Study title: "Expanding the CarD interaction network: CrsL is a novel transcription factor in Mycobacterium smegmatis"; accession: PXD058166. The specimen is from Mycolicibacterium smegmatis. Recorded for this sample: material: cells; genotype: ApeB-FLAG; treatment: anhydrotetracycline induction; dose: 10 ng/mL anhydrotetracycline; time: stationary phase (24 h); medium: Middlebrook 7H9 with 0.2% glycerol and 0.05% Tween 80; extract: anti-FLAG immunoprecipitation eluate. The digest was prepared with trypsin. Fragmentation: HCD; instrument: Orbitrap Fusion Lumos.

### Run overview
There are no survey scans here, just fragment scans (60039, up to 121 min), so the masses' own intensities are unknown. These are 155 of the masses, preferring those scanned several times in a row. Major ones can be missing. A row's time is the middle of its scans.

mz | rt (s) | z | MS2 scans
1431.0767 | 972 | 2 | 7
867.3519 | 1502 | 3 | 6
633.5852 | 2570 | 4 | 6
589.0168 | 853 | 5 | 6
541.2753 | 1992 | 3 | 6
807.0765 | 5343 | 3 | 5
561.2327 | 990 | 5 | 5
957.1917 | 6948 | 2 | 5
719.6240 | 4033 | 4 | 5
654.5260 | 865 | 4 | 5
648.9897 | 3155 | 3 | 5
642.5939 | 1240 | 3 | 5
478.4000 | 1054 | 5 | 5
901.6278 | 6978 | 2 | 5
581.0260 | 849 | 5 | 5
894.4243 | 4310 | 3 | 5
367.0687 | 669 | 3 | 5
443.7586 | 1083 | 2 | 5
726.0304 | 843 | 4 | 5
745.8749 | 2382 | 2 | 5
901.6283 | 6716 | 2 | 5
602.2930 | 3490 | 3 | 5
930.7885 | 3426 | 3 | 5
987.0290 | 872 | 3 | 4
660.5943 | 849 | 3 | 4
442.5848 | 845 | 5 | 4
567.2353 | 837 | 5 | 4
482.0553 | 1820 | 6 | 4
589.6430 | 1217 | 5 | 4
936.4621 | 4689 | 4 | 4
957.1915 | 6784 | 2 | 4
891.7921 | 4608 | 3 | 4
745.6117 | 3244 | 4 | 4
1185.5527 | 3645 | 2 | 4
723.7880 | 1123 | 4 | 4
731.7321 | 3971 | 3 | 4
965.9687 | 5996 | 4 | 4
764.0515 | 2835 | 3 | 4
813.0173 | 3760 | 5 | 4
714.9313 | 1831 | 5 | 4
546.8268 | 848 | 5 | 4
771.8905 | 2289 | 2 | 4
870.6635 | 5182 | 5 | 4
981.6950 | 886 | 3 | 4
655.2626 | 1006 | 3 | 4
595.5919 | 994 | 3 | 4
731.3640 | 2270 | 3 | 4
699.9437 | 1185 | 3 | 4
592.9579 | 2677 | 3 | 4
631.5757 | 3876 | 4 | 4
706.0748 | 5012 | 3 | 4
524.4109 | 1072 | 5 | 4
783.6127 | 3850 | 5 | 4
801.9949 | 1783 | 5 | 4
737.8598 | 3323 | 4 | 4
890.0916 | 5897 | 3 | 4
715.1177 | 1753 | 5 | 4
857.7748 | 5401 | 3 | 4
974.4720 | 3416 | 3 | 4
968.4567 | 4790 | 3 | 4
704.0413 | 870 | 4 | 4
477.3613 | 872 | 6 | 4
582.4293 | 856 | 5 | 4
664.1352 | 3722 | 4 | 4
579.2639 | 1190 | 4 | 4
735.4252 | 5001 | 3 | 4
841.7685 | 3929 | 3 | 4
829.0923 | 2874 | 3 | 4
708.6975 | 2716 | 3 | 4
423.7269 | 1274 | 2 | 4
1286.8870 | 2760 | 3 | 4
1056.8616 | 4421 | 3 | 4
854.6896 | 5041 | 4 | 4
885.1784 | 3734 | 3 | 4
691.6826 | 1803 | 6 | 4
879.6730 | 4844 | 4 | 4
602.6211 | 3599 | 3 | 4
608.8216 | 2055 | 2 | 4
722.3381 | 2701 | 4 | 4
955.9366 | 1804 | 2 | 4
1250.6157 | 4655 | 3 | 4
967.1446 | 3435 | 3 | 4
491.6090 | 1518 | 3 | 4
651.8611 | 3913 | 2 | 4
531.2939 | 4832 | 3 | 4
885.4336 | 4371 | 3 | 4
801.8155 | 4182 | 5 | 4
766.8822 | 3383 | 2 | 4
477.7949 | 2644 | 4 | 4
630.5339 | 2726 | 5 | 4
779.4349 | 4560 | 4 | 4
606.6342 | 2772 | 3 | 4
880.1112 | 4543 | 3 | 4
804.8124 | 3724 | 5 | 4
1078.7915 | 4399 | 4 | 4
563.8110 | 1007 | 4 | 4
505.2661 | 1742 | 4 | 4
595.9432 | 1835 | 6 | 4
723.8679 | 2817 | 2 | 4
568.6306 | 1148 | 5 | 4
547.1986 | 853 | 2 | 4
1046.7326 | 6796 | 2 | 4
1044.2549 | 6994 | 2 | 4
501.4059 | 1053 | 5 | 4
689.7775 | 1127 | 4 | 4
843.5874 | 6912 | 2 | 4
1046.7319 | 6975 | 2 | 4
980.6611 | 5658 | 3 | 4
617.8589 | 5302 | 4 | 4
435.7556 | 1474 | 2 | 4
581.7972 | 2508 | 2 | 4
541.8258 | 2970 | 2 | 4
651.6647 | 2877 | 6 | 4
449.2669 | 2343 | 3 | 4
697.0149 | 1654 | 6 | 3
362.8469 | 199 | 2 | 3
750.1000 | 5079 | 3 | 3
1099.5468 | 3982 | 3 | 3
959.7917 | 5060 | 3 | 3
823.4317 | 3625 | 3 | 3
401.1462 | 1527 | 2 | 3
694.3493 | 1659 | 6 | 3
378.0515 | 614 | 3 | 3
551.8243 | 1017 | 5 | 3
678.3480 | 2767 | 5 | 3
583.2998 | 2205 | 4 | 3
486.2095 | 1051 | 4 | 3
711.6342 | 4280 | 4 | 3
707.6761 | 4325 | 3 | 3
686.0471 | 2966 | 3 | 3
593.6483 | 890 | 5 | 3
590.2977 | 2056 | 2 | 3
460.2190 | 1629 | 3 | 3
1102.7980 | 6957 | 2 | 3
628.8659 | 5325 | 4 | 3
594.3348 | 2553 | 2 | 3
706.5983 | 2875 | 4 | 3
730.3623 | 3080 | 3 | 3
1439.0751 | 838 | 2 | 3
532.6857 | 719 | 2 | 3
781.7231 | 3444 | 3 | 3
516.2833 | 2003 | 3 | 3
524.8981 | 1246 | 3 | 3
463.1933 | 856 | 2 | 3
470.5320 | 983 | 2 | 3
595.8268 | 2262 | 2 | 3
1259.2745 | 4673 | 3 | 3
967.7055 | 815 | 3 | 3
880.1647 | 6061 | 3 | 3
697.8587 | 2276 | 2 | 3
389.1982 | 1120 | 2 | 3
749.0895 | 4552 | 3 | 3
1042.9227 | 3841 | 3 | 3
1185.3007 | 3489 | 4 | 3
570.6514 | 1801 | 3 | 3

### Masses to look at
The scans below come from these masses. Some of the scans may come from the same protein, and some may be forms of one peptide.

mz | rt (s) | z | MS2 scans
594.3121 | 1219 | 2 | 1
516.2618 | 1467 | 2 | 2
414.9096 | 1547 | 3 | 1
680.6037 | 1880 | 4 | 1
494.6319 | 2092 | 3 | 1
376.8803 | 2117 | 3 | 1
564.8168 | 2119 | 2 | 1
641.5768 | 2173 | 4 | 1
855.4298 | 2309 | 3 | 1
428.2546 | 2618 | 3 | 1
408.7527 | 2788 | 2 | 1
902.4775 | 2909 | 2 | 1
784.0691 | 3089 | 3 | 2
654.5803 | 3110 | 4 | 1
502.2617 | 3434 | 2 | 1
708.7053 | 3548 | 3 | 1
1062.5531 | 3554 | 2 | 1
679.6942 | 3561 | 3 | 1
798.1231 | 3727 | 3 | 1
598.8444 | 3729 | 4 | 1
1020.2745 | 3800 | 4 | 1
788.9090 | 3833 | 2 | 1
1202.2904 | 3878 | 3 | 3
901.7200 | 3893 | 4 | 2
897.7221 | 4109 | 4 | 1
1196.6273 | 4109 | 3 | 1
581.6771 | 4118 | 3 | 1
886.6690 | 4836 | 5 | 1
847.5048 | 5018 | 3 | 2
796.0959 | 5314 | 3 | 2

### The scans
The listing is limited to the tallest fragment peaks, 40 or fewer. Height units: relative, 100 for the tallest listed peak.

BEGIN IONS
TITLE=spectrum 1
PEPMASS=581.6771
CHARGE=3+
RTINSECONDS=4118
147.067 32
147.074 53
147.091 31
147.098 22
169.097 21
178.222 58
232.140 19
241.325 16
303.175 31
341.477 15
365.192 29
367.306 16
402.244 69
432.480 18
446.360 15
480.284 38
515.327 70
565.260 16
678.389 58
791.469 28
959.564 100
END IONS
Putative peptide: GLVTSGGVLPALYLVAGR
How sure: 0.90
What each peak is:
* 169.097 = int PA
* 232.140 = y2
* 303.175 = y3
* 402.244 = y4
* 480.284 = y9 2+
* 515.327 = y5
* 678.389 = y6
* 791.469 = y7
* 959.564 = y9

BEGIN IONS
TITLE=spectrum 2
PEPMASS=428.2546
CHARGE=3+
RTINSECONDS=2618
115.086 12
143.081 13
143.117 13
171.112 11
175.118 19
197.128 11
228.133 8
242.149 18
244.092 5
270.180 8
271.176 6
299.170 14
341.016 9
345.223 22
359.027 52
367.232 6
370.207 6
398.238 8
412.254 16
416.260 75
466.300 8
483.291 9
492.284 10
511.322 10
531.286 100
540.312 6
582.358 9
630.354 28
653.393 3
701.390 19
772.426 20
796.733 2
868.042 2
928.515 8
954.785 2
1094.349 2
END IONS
Putative peptide: AAVIGVAAVDAGLR
How sure: 0.99
What each peak is:
* 115.086 = a2
* 143.081 = b2
* 143.117 = int AV-CO
* 171.112 = int AV
* 175.118 = y1
* 228.133 = int GVA
* 242.149 = b3
* 244.092 = int DAG
* 270.180 = int VIG
* 271.176 = y2-NH3
* 299.170 = int GVAA
* 345.223 = y3
* 412.254 = b5
* 416.260 = y4
* 511.322 = b6
* 531.286 = y5
* 582.358 = b7
* 630.354 = y6
* 653.393 = b8
* 701.390 = y7
* 772.426 = y8
* 928.515 = y10

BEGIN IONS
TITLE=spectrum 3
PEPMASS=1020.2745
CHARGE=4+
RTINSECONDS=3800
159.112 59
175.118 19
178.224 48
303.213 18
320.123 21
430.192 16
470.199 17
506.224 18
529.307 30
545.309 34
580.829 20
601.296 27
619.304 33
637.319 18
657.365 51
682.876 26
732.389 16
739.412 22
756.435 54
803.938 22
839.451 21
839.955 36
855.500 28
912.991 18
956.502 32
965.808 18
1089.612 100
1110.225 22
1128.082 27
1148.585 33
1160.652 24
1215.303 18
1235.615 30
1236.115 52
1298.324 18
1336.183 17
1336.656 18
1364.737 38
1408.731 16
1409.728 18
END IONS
Putative peptide: SVYSSLISASEKGVTVTDNVESFAELGFAPHVVGAPEKR
How sure: 0.90
What each peak is:
* 159.112 = a2
* 175.118 = y1
* 303.213 = y2
* 430.192 = int VTDN
* 506.224 = b5-H2O
* 529.307 = y4
* 545.309 = y10 2+
* 580.829 = y11 2+
* 619.304 = b6-H2O
* 637.319 = b6
* 657.365 = y6
* 682.876 = y13 2+
* 732.389 = b7-H2O
* 739.412 = y14 2+
* 756.435 = y7
* 803.938 = y15 2+
* 839.451 = y16 2+
* 839.955 = y16 2+ 13C
* 855.500 = y8
* 912.991 = y17 2+
* 956.502 = y18 2+
* 1089.612 = y10
* 1110.225 = y32 3+
* 1160.652 = y11
* 1235.615 = y23 2+
* 1236.115 = y23 2+ 13C
* 1364.737 = y13
* 1408.731 = b14
* 1409.728 = b14 13C

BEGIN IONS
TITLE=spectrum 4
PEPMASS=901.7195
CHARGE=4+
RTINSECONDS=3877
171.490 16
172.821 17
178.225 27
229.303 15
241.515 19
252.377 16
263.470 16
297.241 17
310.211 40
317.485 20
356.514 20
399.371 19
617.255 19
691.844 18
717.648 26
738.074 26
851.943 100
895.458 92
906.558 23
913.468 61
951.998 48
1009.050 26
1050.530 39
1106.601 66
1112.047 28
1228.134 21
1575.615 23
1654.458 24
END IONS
Putative peptide: DM[Oxidation]ATTVMGQQISLPVIISPTGVQAVHPDGEVAVAR
How sure: 0.55
Other contenders: DMATTVM[Oxidation]GQQISLPVIISPTGVQAVHPDGEVAVAR (0.05)
What each peak is for the first candidate:
* 310.211 = int LPV
* 617.255 = b6-H2O
* 738.074 = y22 3+
* 851.943 = y17 2+
* 895.458 = y18 2+
* 913.468 = y9
* 951.998 = y19 2+
* 1050.530 = y10
* 1106.601 = y22 2+

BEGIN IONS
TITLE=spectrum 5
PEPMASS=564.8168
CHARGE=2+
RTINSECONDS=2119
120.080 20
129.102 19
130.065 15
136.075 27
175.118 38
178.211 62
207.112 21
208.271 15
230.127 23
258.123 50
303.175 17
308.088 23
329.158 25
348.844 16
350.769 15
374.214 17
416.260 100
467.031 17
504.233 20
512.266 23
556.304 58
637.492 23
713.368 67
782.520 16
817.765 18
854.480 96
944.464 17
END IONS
Putative peptide: AWALRDLAGR
How sure: 0.99
What each peak is:
* 175.118 = y1
* 230.127 = a2
* 258.123 = b2
* 303.175 = y3
* 329.158 = b3
* 416.260 = y4
* 556.304 = precursor-NH3 2+
* 713.368 = b6
* 854.480 = y8-NH3

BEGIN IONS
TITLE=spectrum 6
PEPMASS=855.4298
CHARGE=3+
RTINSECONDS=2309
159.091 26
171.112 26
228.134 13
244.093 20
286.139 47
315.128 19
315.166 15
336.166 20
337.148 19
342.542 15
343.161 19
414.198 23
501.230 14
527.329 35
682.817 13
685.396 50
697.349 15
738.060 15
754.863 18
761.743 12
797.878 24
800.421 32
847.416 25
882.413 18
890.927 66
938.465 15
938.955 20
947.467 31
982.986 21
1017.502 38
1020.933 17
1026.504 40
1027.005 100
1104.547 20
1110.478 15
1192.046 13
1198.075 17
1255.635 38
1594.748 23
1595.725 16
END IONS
Putative peptide: AVDAGVSAISVSN[Deamidated]HGGNNLDGTPAAIR
How sure: 0.85
What each peak is:
* 171.112 = b2
* 228.134 = int NL
* 244.093 = int DAG
* 286.139 = b3
* 315.166 = int AGVS
* 343.161 = int NLD
* 414.198 = b5
* 527.329 = y5
* 685.396 = y7
* 797.878 = y16 2+
* 800.421 = y8
* 847.416 = y17 2+
* 882.413 = y18-NH3 2+
* 890.927 = y18 2+
* 938.465 = y19-H2O 2+
* 938.955 = y19-NH3 2+
* 947.467 = y19 2+
* 982.986 = y20 2+
* 1017.502 = y21-H2O 2+
* 1026.504 = y21 2+
* 1104.547 = y23 2+
* 1255.635 = y13
* 1594.748 = y16

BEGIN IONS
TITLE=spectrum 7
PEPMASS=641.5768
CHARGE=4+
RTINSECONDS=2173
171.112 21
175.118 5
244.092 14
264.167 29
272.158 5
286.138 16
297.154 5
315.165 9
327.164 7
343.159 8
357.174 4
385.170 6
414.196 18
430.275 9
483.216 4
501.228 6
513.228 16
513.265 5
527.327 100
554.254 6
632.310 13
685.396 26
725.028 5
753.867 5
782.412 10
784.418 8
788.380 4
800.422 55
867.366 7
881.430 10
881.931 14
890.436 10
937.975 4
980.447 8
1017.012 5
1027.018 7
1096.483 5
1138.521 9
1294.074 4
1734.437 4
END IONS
Compared with scan 6, this peptide measures about 0.99 Da lighter. Shared peaks include that scan's b2, b3, b5, y5, y7 and y8. Moved by the same mass, divided by the ion's charge: scan 6's y18 2+ to 890.436.
Putative peptide: AVDAGVSAISVSNHGGNNLDGTPAAIR
How sure: 0.90
What each peak is:
* 171.112 = b2
* 175.118 = y1
* 244.092 = int DAG
* 264.167 = y5 2+
* 272.158 = int SAI
* 286.138 = b3
* 315.165 = int AGVS
* 327.164 = int GTPA
* 343.159 = int NLD
* 357.174 = b4
* 414.196 = b5
* 430.275 = y4
* 513.265 = b6
* 527.327 = y5
* 685.396 = y7
* 753.867 = y15 2+
* 782.412 = y8-H2O
* 784.418 = b9
* 788.380 = y16-H2O 2+
* 800.422 = y8
* 881.430 = y18-H2O 2+
* 881.931 = y18-H2O 2+ 13C
* 890.436 = y18 2+
* 937.975 = y19-H2O 2+
* 1017.012 = y21-H2O 2+

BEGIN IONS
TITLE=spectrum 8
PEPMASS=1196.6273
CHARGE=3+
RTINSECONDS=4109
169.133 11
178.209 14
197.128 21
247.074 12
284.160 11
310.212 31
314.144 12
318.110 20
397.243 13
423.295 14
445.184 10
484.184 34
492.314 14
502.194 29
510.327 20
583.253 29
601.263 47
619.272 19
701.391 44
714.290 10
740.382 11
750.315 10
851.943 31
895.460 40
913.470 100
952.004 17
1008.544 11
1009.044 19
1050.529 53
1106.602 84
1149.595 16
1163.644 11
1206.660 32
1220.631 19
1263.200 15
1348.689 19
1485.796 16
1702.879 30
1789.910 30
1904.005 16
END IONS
Putative peptide: DMATTVMGQQISLPVIISPTGVQAVHPDGEVAVAR
How sure: 0.99
What each peak is:
* 169.133 = int PV-CO
* 197.128 = int PV
* 247.074 = b2
* 310.212 = int LPV
* 314.144 = int GQQ
* 318.110 = b3
* 397.243 = int SLPV
* 423.295 = int LPVI
* 445.184 = int MGQQ
* 502.194 = b5-H2O
* 510.327 = int PVIIS
* 601.263 = b6-H2O
* 619.272 = b6
* 701.391 = y7
* 750.315 = b7
* 851.943 = y17 2+
* 895.460 = y18 2+
* 913.470 = y9
* 952.004 = y19 2+
* 1008.544 = y20 2+
* 1009.044 = y20 2+ 13C
* 1050.529 = y10
* 1106.602 = y22 2+
* 1149.595 = y11
* 1206.660 = y24 2+
* 1220.631 = y12
* 1263.200 = y25 2+
* 1348.689 = y13
* 1702.879 = y17
* 1789.910 = y18

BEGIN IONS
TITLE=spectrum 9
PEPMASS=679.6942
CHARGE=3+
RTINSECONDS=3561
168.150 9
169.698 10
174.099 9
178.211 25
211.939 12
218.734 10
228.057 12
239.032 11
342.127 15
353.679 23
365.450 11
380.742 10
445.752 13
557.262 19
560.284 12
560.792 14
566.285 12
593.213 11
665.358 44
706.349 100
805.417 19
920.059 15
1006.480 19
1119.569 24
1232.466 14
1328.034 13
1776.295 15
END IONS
Putative peptide: SIHDLVPEDILVPEGFTR
How sure: 0.90
What each peak is:
* 342.127 = int PED
* 353.679 = y6 2+
* 560.284 = b10 2+
* 566.285 = b5
* 665.358 = b6
* 706.349 = y6
* 805.417 = y7
* 1006.480 = b9
* 1119.569 = b10

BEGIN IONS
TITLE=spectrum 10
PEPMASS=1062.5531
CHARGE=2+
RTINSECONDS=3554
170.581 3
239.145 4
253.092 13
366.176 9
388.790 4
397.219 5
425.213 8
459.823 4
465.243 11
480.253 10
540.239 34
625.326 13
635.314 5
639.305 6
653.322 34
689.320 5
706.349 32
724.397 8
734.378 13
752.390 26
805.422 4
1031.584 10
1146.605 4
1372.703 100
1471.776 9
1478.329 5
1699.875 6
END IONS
Against scan 9, this peptide measures about 87.03 Da heavier. Recurring here: scan 9's y6 and y7. Shifted by that mass: scan 9's b5 to 653.322 (b6 here), b6 to 752.390 (b7 here).
Putative peptide: SSIHDLVPEDILVPEGFTR
How sure: 0.99
What each peak is:
* 253.092 = int HD
* 366.176 = int IHD
* 397.219 = a4
* 425.213 = b4
* 465.243 = int HDLV
* 480.253 = y4
* 540.239 = b5
* 625.326 = a6
* 635.314 = b6-H2O
* 653.322 = b6
* 689.320 = y6-NH3
* 706.349 = y6
* 724.397 = a7
* 734.378 = b7-H2O
* 752.390 = b7
* 805.422 = y7
* 1031.584 = y9
* 1146.605 = y10
* 1372.703 = y12
* 1471.776 = y13
* 1699.875 = y15

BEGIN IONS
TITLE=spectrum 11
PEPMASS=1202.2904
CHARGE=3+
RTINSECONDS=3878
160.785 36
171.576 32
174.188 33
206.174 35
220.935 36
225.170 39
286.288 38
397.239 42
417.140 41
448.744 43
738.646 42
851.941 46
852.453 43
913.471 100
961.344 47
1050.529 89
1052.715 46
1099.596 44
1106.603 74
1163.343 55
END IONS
Putative peptide: DM[Oxidation]ATTVMGQQISLPVIISPTGVQAVHPDGEVAVAR as its M+1 isotope
How sure: 0.35
Other contenders: DMATTVM[Oxidation]GQQISLPVIISPTGVQAVHPDGEVAVAR as its M+1 isotope (0.20)
What each peak is for the first candidate:
* 417.140 = b4-H2O
* 851.941 = y17 2+
* 913.471 = y9
* 1050.529 = y10
* 1106.603 = y22 2+

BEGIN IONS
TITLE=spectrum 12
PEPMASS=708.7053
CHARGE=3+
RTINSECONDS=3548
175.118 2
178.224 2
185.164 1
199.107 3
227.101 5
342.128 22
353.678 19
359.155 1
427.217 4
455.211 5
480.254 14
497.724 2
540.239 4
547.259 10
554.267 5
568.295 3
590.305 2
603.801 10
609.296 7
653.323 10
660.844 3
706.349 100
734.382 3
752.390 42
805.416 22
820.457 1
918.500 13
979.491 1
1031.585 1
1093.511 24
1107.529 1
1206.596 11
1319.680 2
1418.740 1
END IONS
The same neutral mass as scan 10, at another charge and at about the same time. The peaks in common include that scan's b5, b6, b7, y4, y6, y7 and y9.
Putative peptide: SSIHDLVPEDILVPEGFTR
How sure: 0.99
What each peak is:
* 175.118 = y1
* 199.107 = int PE-CO
* 227.101 = int PE
* 342.128 = int PED
* 353.678 = y6 2+
* 455.211 = int PEDI
* 480.254 = y4
* 540.239 = b5
* 547.259 = b10 2+
* 568.295 = int PEDIL
* 603.801 = b11 2+
* 609.296 = y5
* 653.323 = b6
* 706.349 = y6
* 734.382 = b7-H2O
* 752.390 = b7
* 805.416 = y7
* 918.500 = y8
* 1031.585 = y9
* 1093.511 = b10
* 1206.596 = b11
* 1319.680 = b12
* 1418.740 = b13

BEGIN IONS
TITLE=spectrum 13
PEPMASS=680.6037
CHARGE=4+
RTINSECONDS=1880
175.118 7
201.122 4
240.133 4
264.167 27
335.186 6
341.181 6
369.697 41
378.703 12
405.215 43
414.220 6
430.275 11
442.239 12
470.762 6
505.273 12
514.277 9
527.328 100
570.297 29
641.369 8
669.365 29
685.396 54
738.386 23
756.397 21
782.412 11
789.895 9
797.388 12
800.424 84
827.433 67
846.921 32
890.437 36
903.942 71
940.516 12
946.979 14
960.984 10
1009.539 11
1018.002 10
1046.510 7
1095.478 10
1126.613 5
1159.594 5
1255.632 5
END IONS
Relative to scan 7, the neutral mass is about 156.11 Da heavier. Recurring here: that scan's y1, y4, y5, y5 2+, y7, y8 and y18 2+. Shifted by that mass: scan 7's b3 to 442.239 (b4 here), b5 to 570.297 (b6 here), b6 to 669.365 (b7 here), b9 to 940.516 (b10 here).
Putative peptide: RAVDAGVSAISVSNHGGNNLDGTPAAIR
How sure: 0.99
What each peak is:
* 175.118 = y1
* 201.122 = int IS
* 240.133 = int PAA
* 264.167 = y5 2+
* 335.186 = b7 2+
* 341.181 = int TPAA
* 369.697 = b8-H2O 2+
* 378.703 = b8 2+
* 405.215 = b9-H2O 2+
* 414.220 = b9 2+
* 430.275 = y4
* 442.239 = b4
* 470.762 = b10 2+
* 505.273 = b11-H2O 2+
* 514.277 = b11 2+
* 527.328 = y5
* 570.297 = b6
* 641.369 = a7
* 669.365 = b7
* 685.396 = y7
* 738.386 = b8-H2O
* 756.397 = b8
* 782.412 = y8-H2O
* 789.895 = b17 2+
* 797.388 = y16 2+
* 800.424 = y8
* 827.433 = b9
* 846.921 = b18 2+
* 890.437 = y18 2+
* 903.942 = b19 2+
* 940.516 = b10
* 946.979 = y19 2+
* 1009.539 = b11-H2O
* 1018.002 = b21 2+
* 1046.510 = b22 2+
* 1126.613 = b12
* 1255.632 = y13

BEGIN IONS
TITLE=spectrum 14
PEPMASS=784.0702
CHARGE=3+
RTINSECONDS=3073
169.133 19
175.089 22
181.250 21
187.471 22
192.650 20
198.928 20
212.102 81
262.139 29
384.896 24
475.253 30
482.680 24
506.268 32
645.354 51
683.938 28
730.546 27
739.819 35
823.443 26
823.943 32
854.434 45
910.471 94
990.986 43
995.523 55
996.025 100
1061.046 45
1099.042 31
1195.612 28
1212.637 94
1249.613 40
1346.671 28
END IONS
Putative peptide: GTAMGLSSFASKPIEEVVAVNDK
How sure: 0.90
What each peak is:
* 212.102 = b3-H2O
* 262.139 = y2
* 475.253 = y4
* 645.354 = y6
* 823.443 = y15 2+
* 823.943 = y15 2+ 13C
* 910.471 = y17 2+
* 995.523 = y19 2+
* 996.025 = y19 2+ 13C
* 1061.046 = y20 2+
* 1195.612 = y11-NH3
* 1212.637 = y11

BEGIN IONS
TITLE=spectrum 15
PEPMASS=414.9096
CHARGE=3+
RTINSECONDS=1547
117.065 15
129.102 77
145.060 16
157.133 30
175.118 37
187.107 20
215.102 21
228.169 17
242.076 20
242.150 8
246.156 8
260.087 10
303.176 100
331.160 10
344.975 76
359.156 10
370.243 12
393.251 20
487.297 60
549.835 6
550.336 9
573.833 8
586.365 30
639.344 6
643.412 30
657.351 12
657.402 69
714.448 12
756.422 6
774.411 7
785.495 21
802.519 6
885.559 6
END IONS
Putative peptide: GSDVVKAVALGAR
How sure: 0.99
What each peak is:
* 117.065 = a2
* 145.060 = b2
* 175.118 = y1
* 187.107 = int DV-CO
* 215.102 = int DV
* 228.169 = int VK
* 242.076 = b3-H2O
* 242.150 = int AVA
* 246.156 = y2
* 260.087 = b3
* 303.176 = y3
* 331.160 = a4
* 359.156 = b4
* 370.243 = int KAVA
* 393.251 = y8 2+
* 487.297 = y5
* 549.835 = y11 2+
* 586.365 = y6
* 639.344 = b7-H2O
* 657.351 = b7
* 657.402 = y7
* 756.422 = b8
* 785.495 = y8

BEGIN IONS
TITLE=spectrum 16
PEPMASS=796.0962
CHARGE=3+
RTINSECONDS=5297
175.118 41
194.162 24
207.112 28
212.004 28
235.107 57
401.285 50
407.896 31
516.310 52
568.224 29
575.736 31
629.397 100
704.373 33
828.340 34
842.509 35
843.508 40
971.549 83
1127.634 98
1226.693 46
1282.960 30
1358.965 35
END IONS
Putative peptide: AYLWGLAAEGQVGVENVLDILR
How sure: 0.90
What each peak is:
* 175.118 = y1
* 207.112 = a2
* 235.107 = b2
* 401.285 = y3
* 516.310 = y4
* 629.397 = y5
* 704.373 = b6
* 842.509 = y7
* 971.549 = y8
* 1127.634 = y10
* 1226.693 = y11

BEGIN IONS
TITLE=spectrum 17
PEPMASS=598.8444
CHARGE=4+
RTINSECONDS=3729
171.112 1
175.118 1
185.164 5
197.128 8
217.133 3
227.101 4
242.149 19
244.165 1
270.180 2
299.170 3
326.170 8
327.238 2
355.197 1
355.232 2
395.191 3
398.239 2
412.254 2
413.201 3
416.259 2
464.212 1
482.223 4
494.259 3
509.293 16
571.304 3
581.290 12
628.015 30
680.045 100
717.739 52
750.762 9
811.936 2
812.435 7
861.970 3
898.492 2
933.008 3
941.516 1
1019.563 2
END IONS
Compared with scan 2, the neutral mass is about 1109.61 Da heavier. Shared peaks include scan 2's b3, b5 and y1.
Putative peptide: AAVIGVAAVDAGLRAWALRDLAGR
How sure: 0.90
What each peak is:
* 171.112 = int AV
* 175.118 = y1
* 242.149 = b3
* 270.180 = int VIG
* 299.170 = int GVAA
* 327.238 = a4
* 355.232 = b4
* 412.254 = b5
* 416.259 = y4
* 509.293 = y14 3+
* 628.015 = y18 3+
* 680.045 = y20 3+
* 717.739 = y21 3+
* 750.762 = y22 3+
* 811.936 = y15-H2O 2+
* 812.435 = y15-NH3 2+
* 861.970 = y16-NH3 2+
* 933.008 = y18-NH3 2+
* 941.516 = y18 2+
* 1019.563 = y20 2+

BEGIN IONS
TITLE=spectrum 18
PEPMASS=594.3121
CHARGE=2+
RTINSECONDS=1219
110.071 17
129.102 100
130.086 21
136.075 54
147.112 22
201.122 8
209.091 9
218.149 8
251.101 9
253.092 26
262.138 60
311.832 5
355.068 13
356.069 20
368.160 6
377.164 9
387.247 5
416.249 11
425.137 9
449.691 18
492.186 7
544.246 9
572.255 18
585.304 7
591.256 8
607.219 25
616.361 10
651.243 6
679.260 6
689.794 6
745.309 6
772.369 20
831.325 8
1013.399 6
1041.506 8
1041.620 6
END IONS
Putative peptide: RWNDLSPTAK
How sure: 0.90
What each peak is:
* 129.102 = y1-H2O
* 130.086 = y1-NH3
* 147.112 = y1
* 201.122 = y2-NH3
* 218.149 = y2
* 416.249 = y4
* 572.255 = b4
* 585.304 = precursor-H2O 2+
* 616.361 = y6
* 772.369 = b6
* 1041.506 = b9

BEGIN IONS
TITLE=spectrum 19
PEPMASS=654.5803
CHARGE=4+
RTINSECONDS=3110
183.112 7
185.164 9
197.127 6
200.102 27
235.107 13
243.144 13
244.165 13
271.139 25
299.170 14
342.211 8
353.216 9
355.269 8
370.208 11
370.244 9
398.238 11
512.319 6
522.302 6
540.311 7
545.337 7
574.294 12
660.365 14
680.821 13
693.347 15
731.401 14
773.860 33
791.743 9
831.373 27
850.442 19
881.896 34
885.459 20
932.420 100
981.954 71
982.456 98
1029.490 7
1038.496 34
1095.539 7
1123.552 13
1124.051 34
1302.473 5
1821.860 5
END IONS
Putative peptide: AAGAVGLIVTTDWSFSHGRDWGSPK
How sure: 0.99
What each peak is:
* 200.102 = b3
* 235.107 = int SF
* 243.144 = a4
* 244.165 = y2
* 271.139 = b4
* 299.170 = int AGAV
* 342.211 = a5
* 370.208 = b5
* 512.319 = a7
* 522.302 = b7-H2O
* 540.311 = b7
* 574.294 = y5
* 680.821 = y12 2+
* 773.860 = y13 2+
* 831.373 = y14 2+
* 881.896 = y15 2+
* 932.420 = y16 2+
* 981.954 = y17 2+
* 982.456 = y17 2+ 13C
* 1029.490 = y18-H2O 2+
* 1038.496 = y18 2+
* 1123.552 = y20 2+
* 1124.051 = y20 2+ 13C

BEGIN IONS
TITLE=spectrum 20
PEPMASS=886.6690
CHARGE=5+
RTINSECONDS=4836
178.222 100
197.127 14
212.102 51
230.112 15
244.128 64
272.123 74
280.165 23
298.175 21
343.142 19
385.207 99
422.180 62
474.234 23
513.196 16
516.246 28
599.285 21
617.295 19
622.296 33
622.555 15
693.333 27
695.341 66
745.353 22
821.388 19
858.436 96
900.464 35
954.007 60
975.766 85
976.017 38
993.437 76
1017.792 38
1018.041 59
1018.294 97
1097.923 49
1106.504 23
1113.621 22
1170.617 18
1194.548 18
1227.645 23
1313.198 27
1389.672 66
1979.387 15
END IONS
Putative peptide: GTAMGLSSFASKPIEEVVAVNDKIFFQIYWLGDRDAILAR as its M+1 isotope
How sure: 0.55
What each peak is:
* 212.102 = b3-H2O
* 230.112 = b3
* 343.142 = b4-H2O
* 1170.617 = y19 2+
* 1227.645 = y20 2+

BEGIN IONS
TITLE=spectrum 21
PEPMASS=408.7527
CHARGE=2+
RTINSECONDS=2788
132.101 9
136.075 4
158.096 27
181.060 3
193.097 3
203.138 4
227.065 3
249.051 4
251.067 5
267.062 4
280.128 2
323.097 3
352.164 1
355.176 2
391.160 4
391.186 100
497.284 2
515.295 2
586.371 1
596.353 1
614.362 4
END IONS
Putative peptide: KLWSVAL
How sure: 0.65
What each peak is:
* 132.101 = y1
* 203.138 = y2
* 497.284 = b4-H2O
* 515.295 = b4
* 586.371 = a5
* 596.353 = b5-H2O
* 614.362 = b5

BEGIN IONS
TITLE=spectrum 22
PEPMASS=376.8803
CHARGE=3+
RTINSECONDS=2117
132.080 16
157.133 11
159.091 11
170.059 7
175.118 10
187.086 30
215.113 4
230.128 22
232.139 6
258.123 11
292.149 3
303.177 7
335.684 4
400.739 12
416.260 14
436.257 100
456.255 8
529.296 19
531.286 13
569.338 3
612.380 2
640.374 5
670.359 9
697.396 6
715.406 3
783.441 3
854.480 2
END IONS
The same neutral mass as scan 5, in a different charge state and at about the same time. Shared peaks include scan 5's b2, y1, y3 and y4.
Putative peptide: AWALRDLAGR
How sure: 0.99
What each peak is:
* 159.091 = imm W
* 175.118 = y1
* 215.113 = y2-NH3
* 230.128 = a2
* 232.139 = y2
* 258.123 = b2
* 303.177 = y3
* 335.684 = y6-NH3 2+
* 400.739 = y7 2+
* 416.260 = y4
* 436.257 = y8 2+
* 456.255 = int ALRD
* 529.296 = y9 2+
* 531.286 = y5
* 670.359 = y6-NH3
* 783.441 = y7-NH3
* 854.480 = y8-NH3

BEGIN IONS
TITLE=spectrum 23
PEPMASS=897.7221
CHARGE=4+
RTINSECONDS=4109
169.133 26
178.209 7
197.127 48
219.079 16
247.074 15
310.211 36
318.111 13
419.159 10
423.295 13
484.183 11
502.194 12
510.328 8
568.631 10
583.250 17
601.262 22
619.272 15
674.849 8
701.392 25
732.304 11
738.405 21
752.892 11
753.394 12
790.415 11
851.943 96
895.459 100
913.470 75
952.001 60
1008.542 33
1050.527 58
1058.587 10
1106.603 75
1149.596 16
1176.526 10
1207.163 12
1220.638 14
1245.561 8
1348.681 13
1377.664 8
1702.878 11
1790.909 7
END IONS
The same neutral mass as scan 8, at another charge and at about the same time. The peaks in common include that scan's y12, y13, y17, y17 2+, y18 2+, y19 2+, y20 2+ and y22 2+.
Putative peptide: DMATTVMGQQISLPVIISPTGVQAVHPDGEVAVAR
How sure: 0.99
What each peak is:
* 169.133 = int PV-CO
* 197.127 = int PV
* 219.079 = a2
* 247.074 = b2
* 310.211 = int LPV
* 318.111 = b3
* 419.159 = b4
* 423.295 = int LPVI
* 502.194 = b5-H2O
* 510.328 = int PVIIS
* 601.262 = b6-H2O
* 619.272 = b6
* 674.849 = y13 2+
* 701.392 = y7
* 732.304 = b7-H2O
* 752.892 = y15 2+
* 753.394 = y15 2+ 13C
* 851.943 = y17 2+
* 895.459 = y18 2+
* 913.470 = y9
* 952.001 = y19 2+
* 1008.542 = y20 2+
* 1050.527 = y10
* 1106.603 = y22 2+
* 1149.596 = y11
* 1176.526 = b11
* 1220.638 = y12
* 1245.561 = b12-H2O
* 1348.681 = y13
* 1702.878 = y17

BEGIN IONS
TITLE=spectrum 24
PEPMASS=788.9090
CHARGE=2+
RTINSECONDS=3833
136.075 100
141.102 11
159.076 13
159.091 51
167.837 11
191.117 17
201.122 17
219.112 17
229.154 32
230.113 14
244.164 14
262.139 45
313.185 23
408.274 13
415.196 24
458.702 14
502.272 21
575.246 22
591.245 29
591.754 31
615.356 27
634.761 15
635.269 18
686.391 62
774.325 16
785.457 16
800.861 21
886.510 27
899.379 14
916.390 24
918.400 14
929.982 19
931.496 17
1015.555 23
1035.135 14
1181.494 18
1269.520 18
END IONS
Putative peptide: DIWFETVAIAQQR
How sure: 0.99
What each peak is:
* 159.091 = imm W
* 201.122 = a2
* 313.185 = int IAQ
* 415.196 = b3
* 502.272 = y4
* 615.356 = y5
* 686.391 = y6
* 785.457 = y7
* 886.510 = y8
* 1015.555 = y9

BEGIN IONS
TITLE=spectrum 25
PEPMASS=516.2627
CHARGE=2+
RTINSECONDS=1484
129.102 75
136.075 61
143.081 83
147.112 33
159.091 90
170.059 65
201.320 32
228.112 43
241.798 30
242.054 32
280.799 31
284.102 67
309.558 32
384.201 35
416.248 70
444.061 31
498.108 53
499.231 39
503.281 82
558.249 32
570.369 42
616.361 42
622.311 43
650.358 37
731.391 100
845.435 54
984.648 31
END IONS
Relative to scan 18, the neutral mass is about 156.10 Da lighter. Shared peaks include that scan's y1, y4 and y6.
Putative peptide: WNDLSPTAK
How sure: 0.99
What each peak is:
* 129.102 = y1-H2O
* 147.112 = y1
* 159.091 = imm W
* 284.102 = b2-NH3
* 416.248 = y4
* 503.281 = y5
* 616.361 = y6
* 731.391 = y7
* 845.435 = y8

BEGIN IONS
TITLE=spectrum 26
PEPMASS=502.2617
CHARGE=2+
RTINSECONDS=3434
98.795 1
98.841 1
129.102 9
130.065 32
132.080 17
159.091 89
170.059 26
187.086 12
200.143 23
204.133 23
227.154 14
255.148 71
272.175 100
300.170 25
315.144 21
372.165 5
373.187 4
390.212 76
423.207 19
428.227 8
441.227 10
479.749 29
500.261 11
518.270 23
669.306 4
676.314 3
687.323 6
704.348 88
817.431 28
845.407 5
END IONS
Putative peptide: WLWQWGK
How sure: 0.99
What each peak is:
* 129.102 = y1-H2O
* 159.091 = imm W
* 204.133 = y2
* 272.175 = a2
* 300.170 = b2
* 315.144 = int WQ
* 372.165 = int QWG
* 373.187 = y3-NH3
* 390.212 = y3
* 428.227 = int LWQ
* 500.261 = y4-H2O
* 518.270 = y4
* 687.323 = y5-NH3
* 704.348 = y5
* 817.431 = y6

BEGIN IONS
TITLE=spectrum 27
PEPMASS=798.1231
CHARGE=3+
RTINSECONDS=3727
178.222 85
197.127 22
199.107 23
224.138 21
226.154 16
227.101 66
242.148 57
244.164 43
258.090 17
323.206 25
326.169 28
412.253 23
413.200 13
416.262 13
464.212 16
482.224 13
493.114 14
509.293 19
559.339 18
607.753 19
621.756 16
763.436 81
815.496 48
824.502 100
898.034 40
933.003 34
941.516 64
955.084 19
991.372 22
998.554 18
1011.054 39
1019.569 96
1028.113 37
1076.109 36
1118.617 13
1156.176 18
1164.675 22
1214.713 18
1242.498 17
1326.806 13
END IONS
Same neutral mass as scan 17, at another charge and at about the same time. The peaks in common include scan 17's b3, b5, y4, y18 2+ and y20 2+.
Putative peptide: AAVIGVAAVDAGLRAWALRDLAGR
How sure: 0.90
What each peak is:
* 224.138 = b3-H2O
* 242.148 = b3
* 412.253 = b5
* 416.262 = y4
* 763.436 = y14 2+
* 933.003 = y18-NH3 2+
* 941.516 = y18 2+
* 1011.054 = y20-NH3 2+
* 1019.569 = y20 2+
* 1076.109 = y21 2+

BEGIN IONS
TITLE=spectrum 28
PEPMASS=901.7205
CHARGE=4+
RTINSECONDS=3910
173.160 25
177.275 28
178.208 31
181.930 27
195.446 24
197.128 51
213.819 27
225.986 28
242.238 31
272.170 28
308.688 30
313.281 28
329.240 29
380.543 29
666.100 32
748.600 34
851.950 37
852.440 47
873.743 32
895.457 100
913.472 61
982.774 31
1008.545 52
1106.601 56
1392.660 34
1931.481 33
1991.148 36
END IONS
Putative peptide: DMATTVM[Oxidation]GQQISLPVIISPTGVQAVHPDGEVAVAR
How sure: 0.30
Other contenders: DM[Oxidation]ATTVMGQQISLPVIISPTGVQAVHPDGEVAVAR (0.25)
What each peak is for the first candidate:
* 851.950 = y17 2+
* 895.457 = y18 2+
* 913.472 = y9
* 1008.545 = y20 2+
* 1106.601 = y22 2+
* 1392.660 = b13

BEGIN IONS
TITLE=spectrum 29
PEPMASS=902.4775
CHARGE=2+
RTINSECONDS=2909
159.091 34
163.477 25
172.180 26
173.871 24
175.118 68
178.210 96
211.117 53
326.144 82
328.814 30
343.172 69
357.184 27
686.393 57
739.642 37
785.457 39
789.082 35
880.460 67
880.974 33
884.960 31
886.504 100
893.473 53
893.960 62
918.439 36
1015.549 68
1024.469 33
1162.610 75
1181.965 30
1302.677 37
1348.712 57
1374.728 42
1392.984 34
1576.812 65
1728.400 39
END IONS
Against scan 24, the neutral mass is about 227.14 Da heavier. Shared peaks include scan 24's y6, y7, y8 and y9.
Putative peptide: ARDIWFETVAIAQQR
How sure: 0.99
What each peak is:
* 159.091 = imm W
* 175.118 = y1
* 211.117 = b2-NH3
* 326.144 = b3-NH3
* 343.172 = b3
* 686.393 = y6
* 785.457 = y7
* 886.504 = y8
* 893.473 = precursor-H2O 2+
* 893.960 = precursor-NH3 2+
* 918.439 = b7
* 1015.549 = y9
* 1162.610 = y10
* 1302.677 = b11
* 1348.712 = y11
* 1576.812 = y13

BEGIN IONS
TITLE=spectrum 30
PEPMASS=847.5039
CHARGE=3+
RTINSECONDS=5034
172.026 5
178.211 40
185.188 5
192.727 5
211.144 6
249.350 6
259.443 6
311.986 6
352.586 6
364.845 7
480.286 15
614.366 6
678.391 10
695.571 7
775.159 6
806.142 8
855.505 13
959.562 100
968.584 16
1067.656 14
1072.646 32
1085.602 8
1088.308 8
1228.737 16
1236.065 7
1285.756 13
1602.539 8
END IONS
Relative to scan 1, the neutral mass is about 797.48 Da heavier. Shared peaks include scan 1's y6, y9 and y9 2+.
Putative peptide: KLWSVALGLVTSGGVLPALYLVAGR
How sure: 0.90
What each peak is:
* 211.144 = int LP
* 480.286 = y9 2+
* 614.366 = b5
* 678.391 = y6
* 855.505 = b8
* 959.562 = y9
* 968.584 = b9
* 1067.656 = b10
* 1072.646 = y10
* 1228.737 = y12
* 1285.756 = y13

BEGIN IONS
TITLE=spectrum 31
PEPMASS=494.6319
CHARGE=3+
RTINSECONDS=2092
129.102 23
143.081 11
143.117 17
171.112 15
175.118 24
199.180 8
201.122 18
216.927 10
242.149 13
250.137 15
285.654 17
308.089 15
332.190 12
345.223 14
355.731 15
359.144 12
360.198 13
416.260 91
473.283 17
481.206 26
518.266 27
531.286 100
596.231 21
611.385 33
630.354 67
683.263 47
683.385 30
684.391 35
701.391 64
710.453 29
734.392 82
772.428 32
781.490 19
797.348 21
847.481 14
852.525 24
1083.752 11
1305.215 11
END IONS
Against scan 2, the neutral mass is about 199.13 Da heavier. Shared peaks include that scan's y1, y3, y4, y5, y6, y7 and y8. Shifted by that mass: that scan's b5 to 611.385 (b7 here), b6 to 710.453 (b8 here), b7 to 781.490 (b9 here), b8 to 852.525 (b10 here).
Putative peptide: AKAAVIGVAAVDAGLR
How sure: 0.99
What each peak is:
* 143.081 = int AA
* 143.117 = int AV-CO
* 171.112 = int AV
* 175.118 = y1
* 242.149 = int AAV
* 345.223 = y3
* 355.731 = b8 2+
* 416.260 = y4
* 531.286 = y5
* 611.385 = b7
* 630.354 = y6
* 683.385 = y7-H2O
* 701.391 = y7
* 710.453 = b8
* 772.428 = y8
* 781.490 = b9
* 852.525 = b10

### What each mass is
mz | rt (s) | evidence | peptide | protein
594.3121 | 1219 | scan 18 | RWNDLSPTAK | DUF5652 domain-containing protein (I7G386)
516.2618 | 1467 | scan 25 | WNDLSPTAK | DUF5652 domain-containing protein (I7G386)
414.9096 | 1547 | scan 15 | GSDVVKAVALGAR | mftD
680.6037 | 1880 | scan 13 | RAVDAGVSAISVSNHGGNNLDGTPAAIR | mftD
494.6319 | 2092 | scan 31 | AKAAVIGVAAVDAGLR | DUF5652 domain-containing protein (I7G386)
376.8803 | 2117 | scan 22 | AWALRDLAGR | DUF5652 domain-containing protein (I7G386)
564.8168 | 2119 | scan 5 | AWALRDLAGR | DUF5652 domain-containing protein (I7G386)
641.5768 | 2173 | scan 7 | AVDAGVSAISVSNHGGNNLDGTPAAIR | mftD
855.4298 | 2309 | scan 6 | AVDAGVSAISVSN[Deamidated]HGGNNLDGTPAAIR | mftD
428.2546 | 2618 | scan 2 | AAVIGVAAVDAGLR | DUF5652 domain-containing protein (I7G386)
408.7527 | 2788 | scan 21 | KLWSVAL (uncertain) | DUF5652 domain-containing protein (I7G386), if the peptide is right
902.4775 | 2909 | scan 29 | ARDIWFETVAIAQQR | mftD
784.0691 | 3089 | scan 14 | GTAMGLSSFASKPIEEVVAVNDK | mftD
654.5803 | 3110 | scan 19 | AAGAVGLIVTTDWSFSHGRDWGSPK | mftD
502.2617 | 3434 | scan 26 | WLWQWGK | mftD
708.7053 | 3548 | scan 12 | SSIHDLVPEDILVPEGFTR | mftD
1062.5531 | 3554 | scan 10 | SSIHDLVPEDILVPEGFTR | mftD
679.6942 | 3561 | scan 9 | SIHDLVPEDILVPEGFTR | mftD
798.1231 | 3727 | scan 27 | AAVIGVAAVDAGLRAWALRDLAGR | DUF5652 domain-containing protein (I7G386)
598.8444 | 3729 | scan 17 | AAVIGVAAVDAGLRAWALRDLAGR | DUF5652 domain-containing protein (I7G386)
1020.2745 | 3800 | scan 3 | SVYSSLISASEKGVTVTDNVESFAELGFAPHVVGAPEKR | mftD
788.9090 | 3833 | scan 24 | DIWFETVAIAQQR | mftD
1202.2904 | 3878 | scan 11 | DM[Oxidation]ATTVMGQQISLPVIISPTGVQAVHPDGEVAVAR as its M+1 isotope (only a guess) | mftD, if the peptide is right
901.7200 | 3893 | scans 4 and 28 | DM[Oxidation]ATTVMGQQISLPVIISPTGVQAVHPDGEVAVAR (uncertain) | mftD, if the peptide is right
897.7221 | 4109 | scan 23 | DMATTVMGQQISLPVIISPTGVQAVHPDGEVAVAR | mftD
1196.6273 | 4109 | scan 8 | DMATTVMGQQISLPVIISPTGVQAVHPDGEVAVAR | mftD
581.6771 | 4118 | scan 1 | GLVTSGGVLPALYLVAGR | DUF5652 domain-containing protein (I7G386)
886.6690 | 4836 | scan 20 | GTAMGLSSFASKPIEEVVAVNDKIFFQIYWLGDRDAILAR as its M+1 isotope (uncertain) | mftD, if the peptide is right
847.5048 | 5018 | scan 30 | KLWSVALGLVTSGGVLPALYLVAGR | DUF5652 domain-containing protein (I7G386)
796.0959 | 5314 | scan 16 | AYLWGLAAEGQVGVENVLDILR | mftD

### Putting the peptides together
- Scans 1, 2, 5, 17, 18, 22, 25, 27, 30 and 31: 8 peptides of DUF5652 domain-containing protein (MSMEI_1160, I7G386). These scans cover residues 4-37 and 47-71 of its 73 residues. Scan 21 may belong here too.
- Scans 3, 6, 7, 8, 9, 10, 12, 13, 14, 15, 16, 19, 23, 24, 26 and 29: 13 peptides of Pre-mycofactocin synthase (mftD, A0QSB9). These scans cover residues 4-18, 26-99, 105-127, 150-174, 197-203, 267-294, 318-330, 337-358 and 371-389 of its 399 residues. Scans 4, 11, 20 and 28 may belong here too.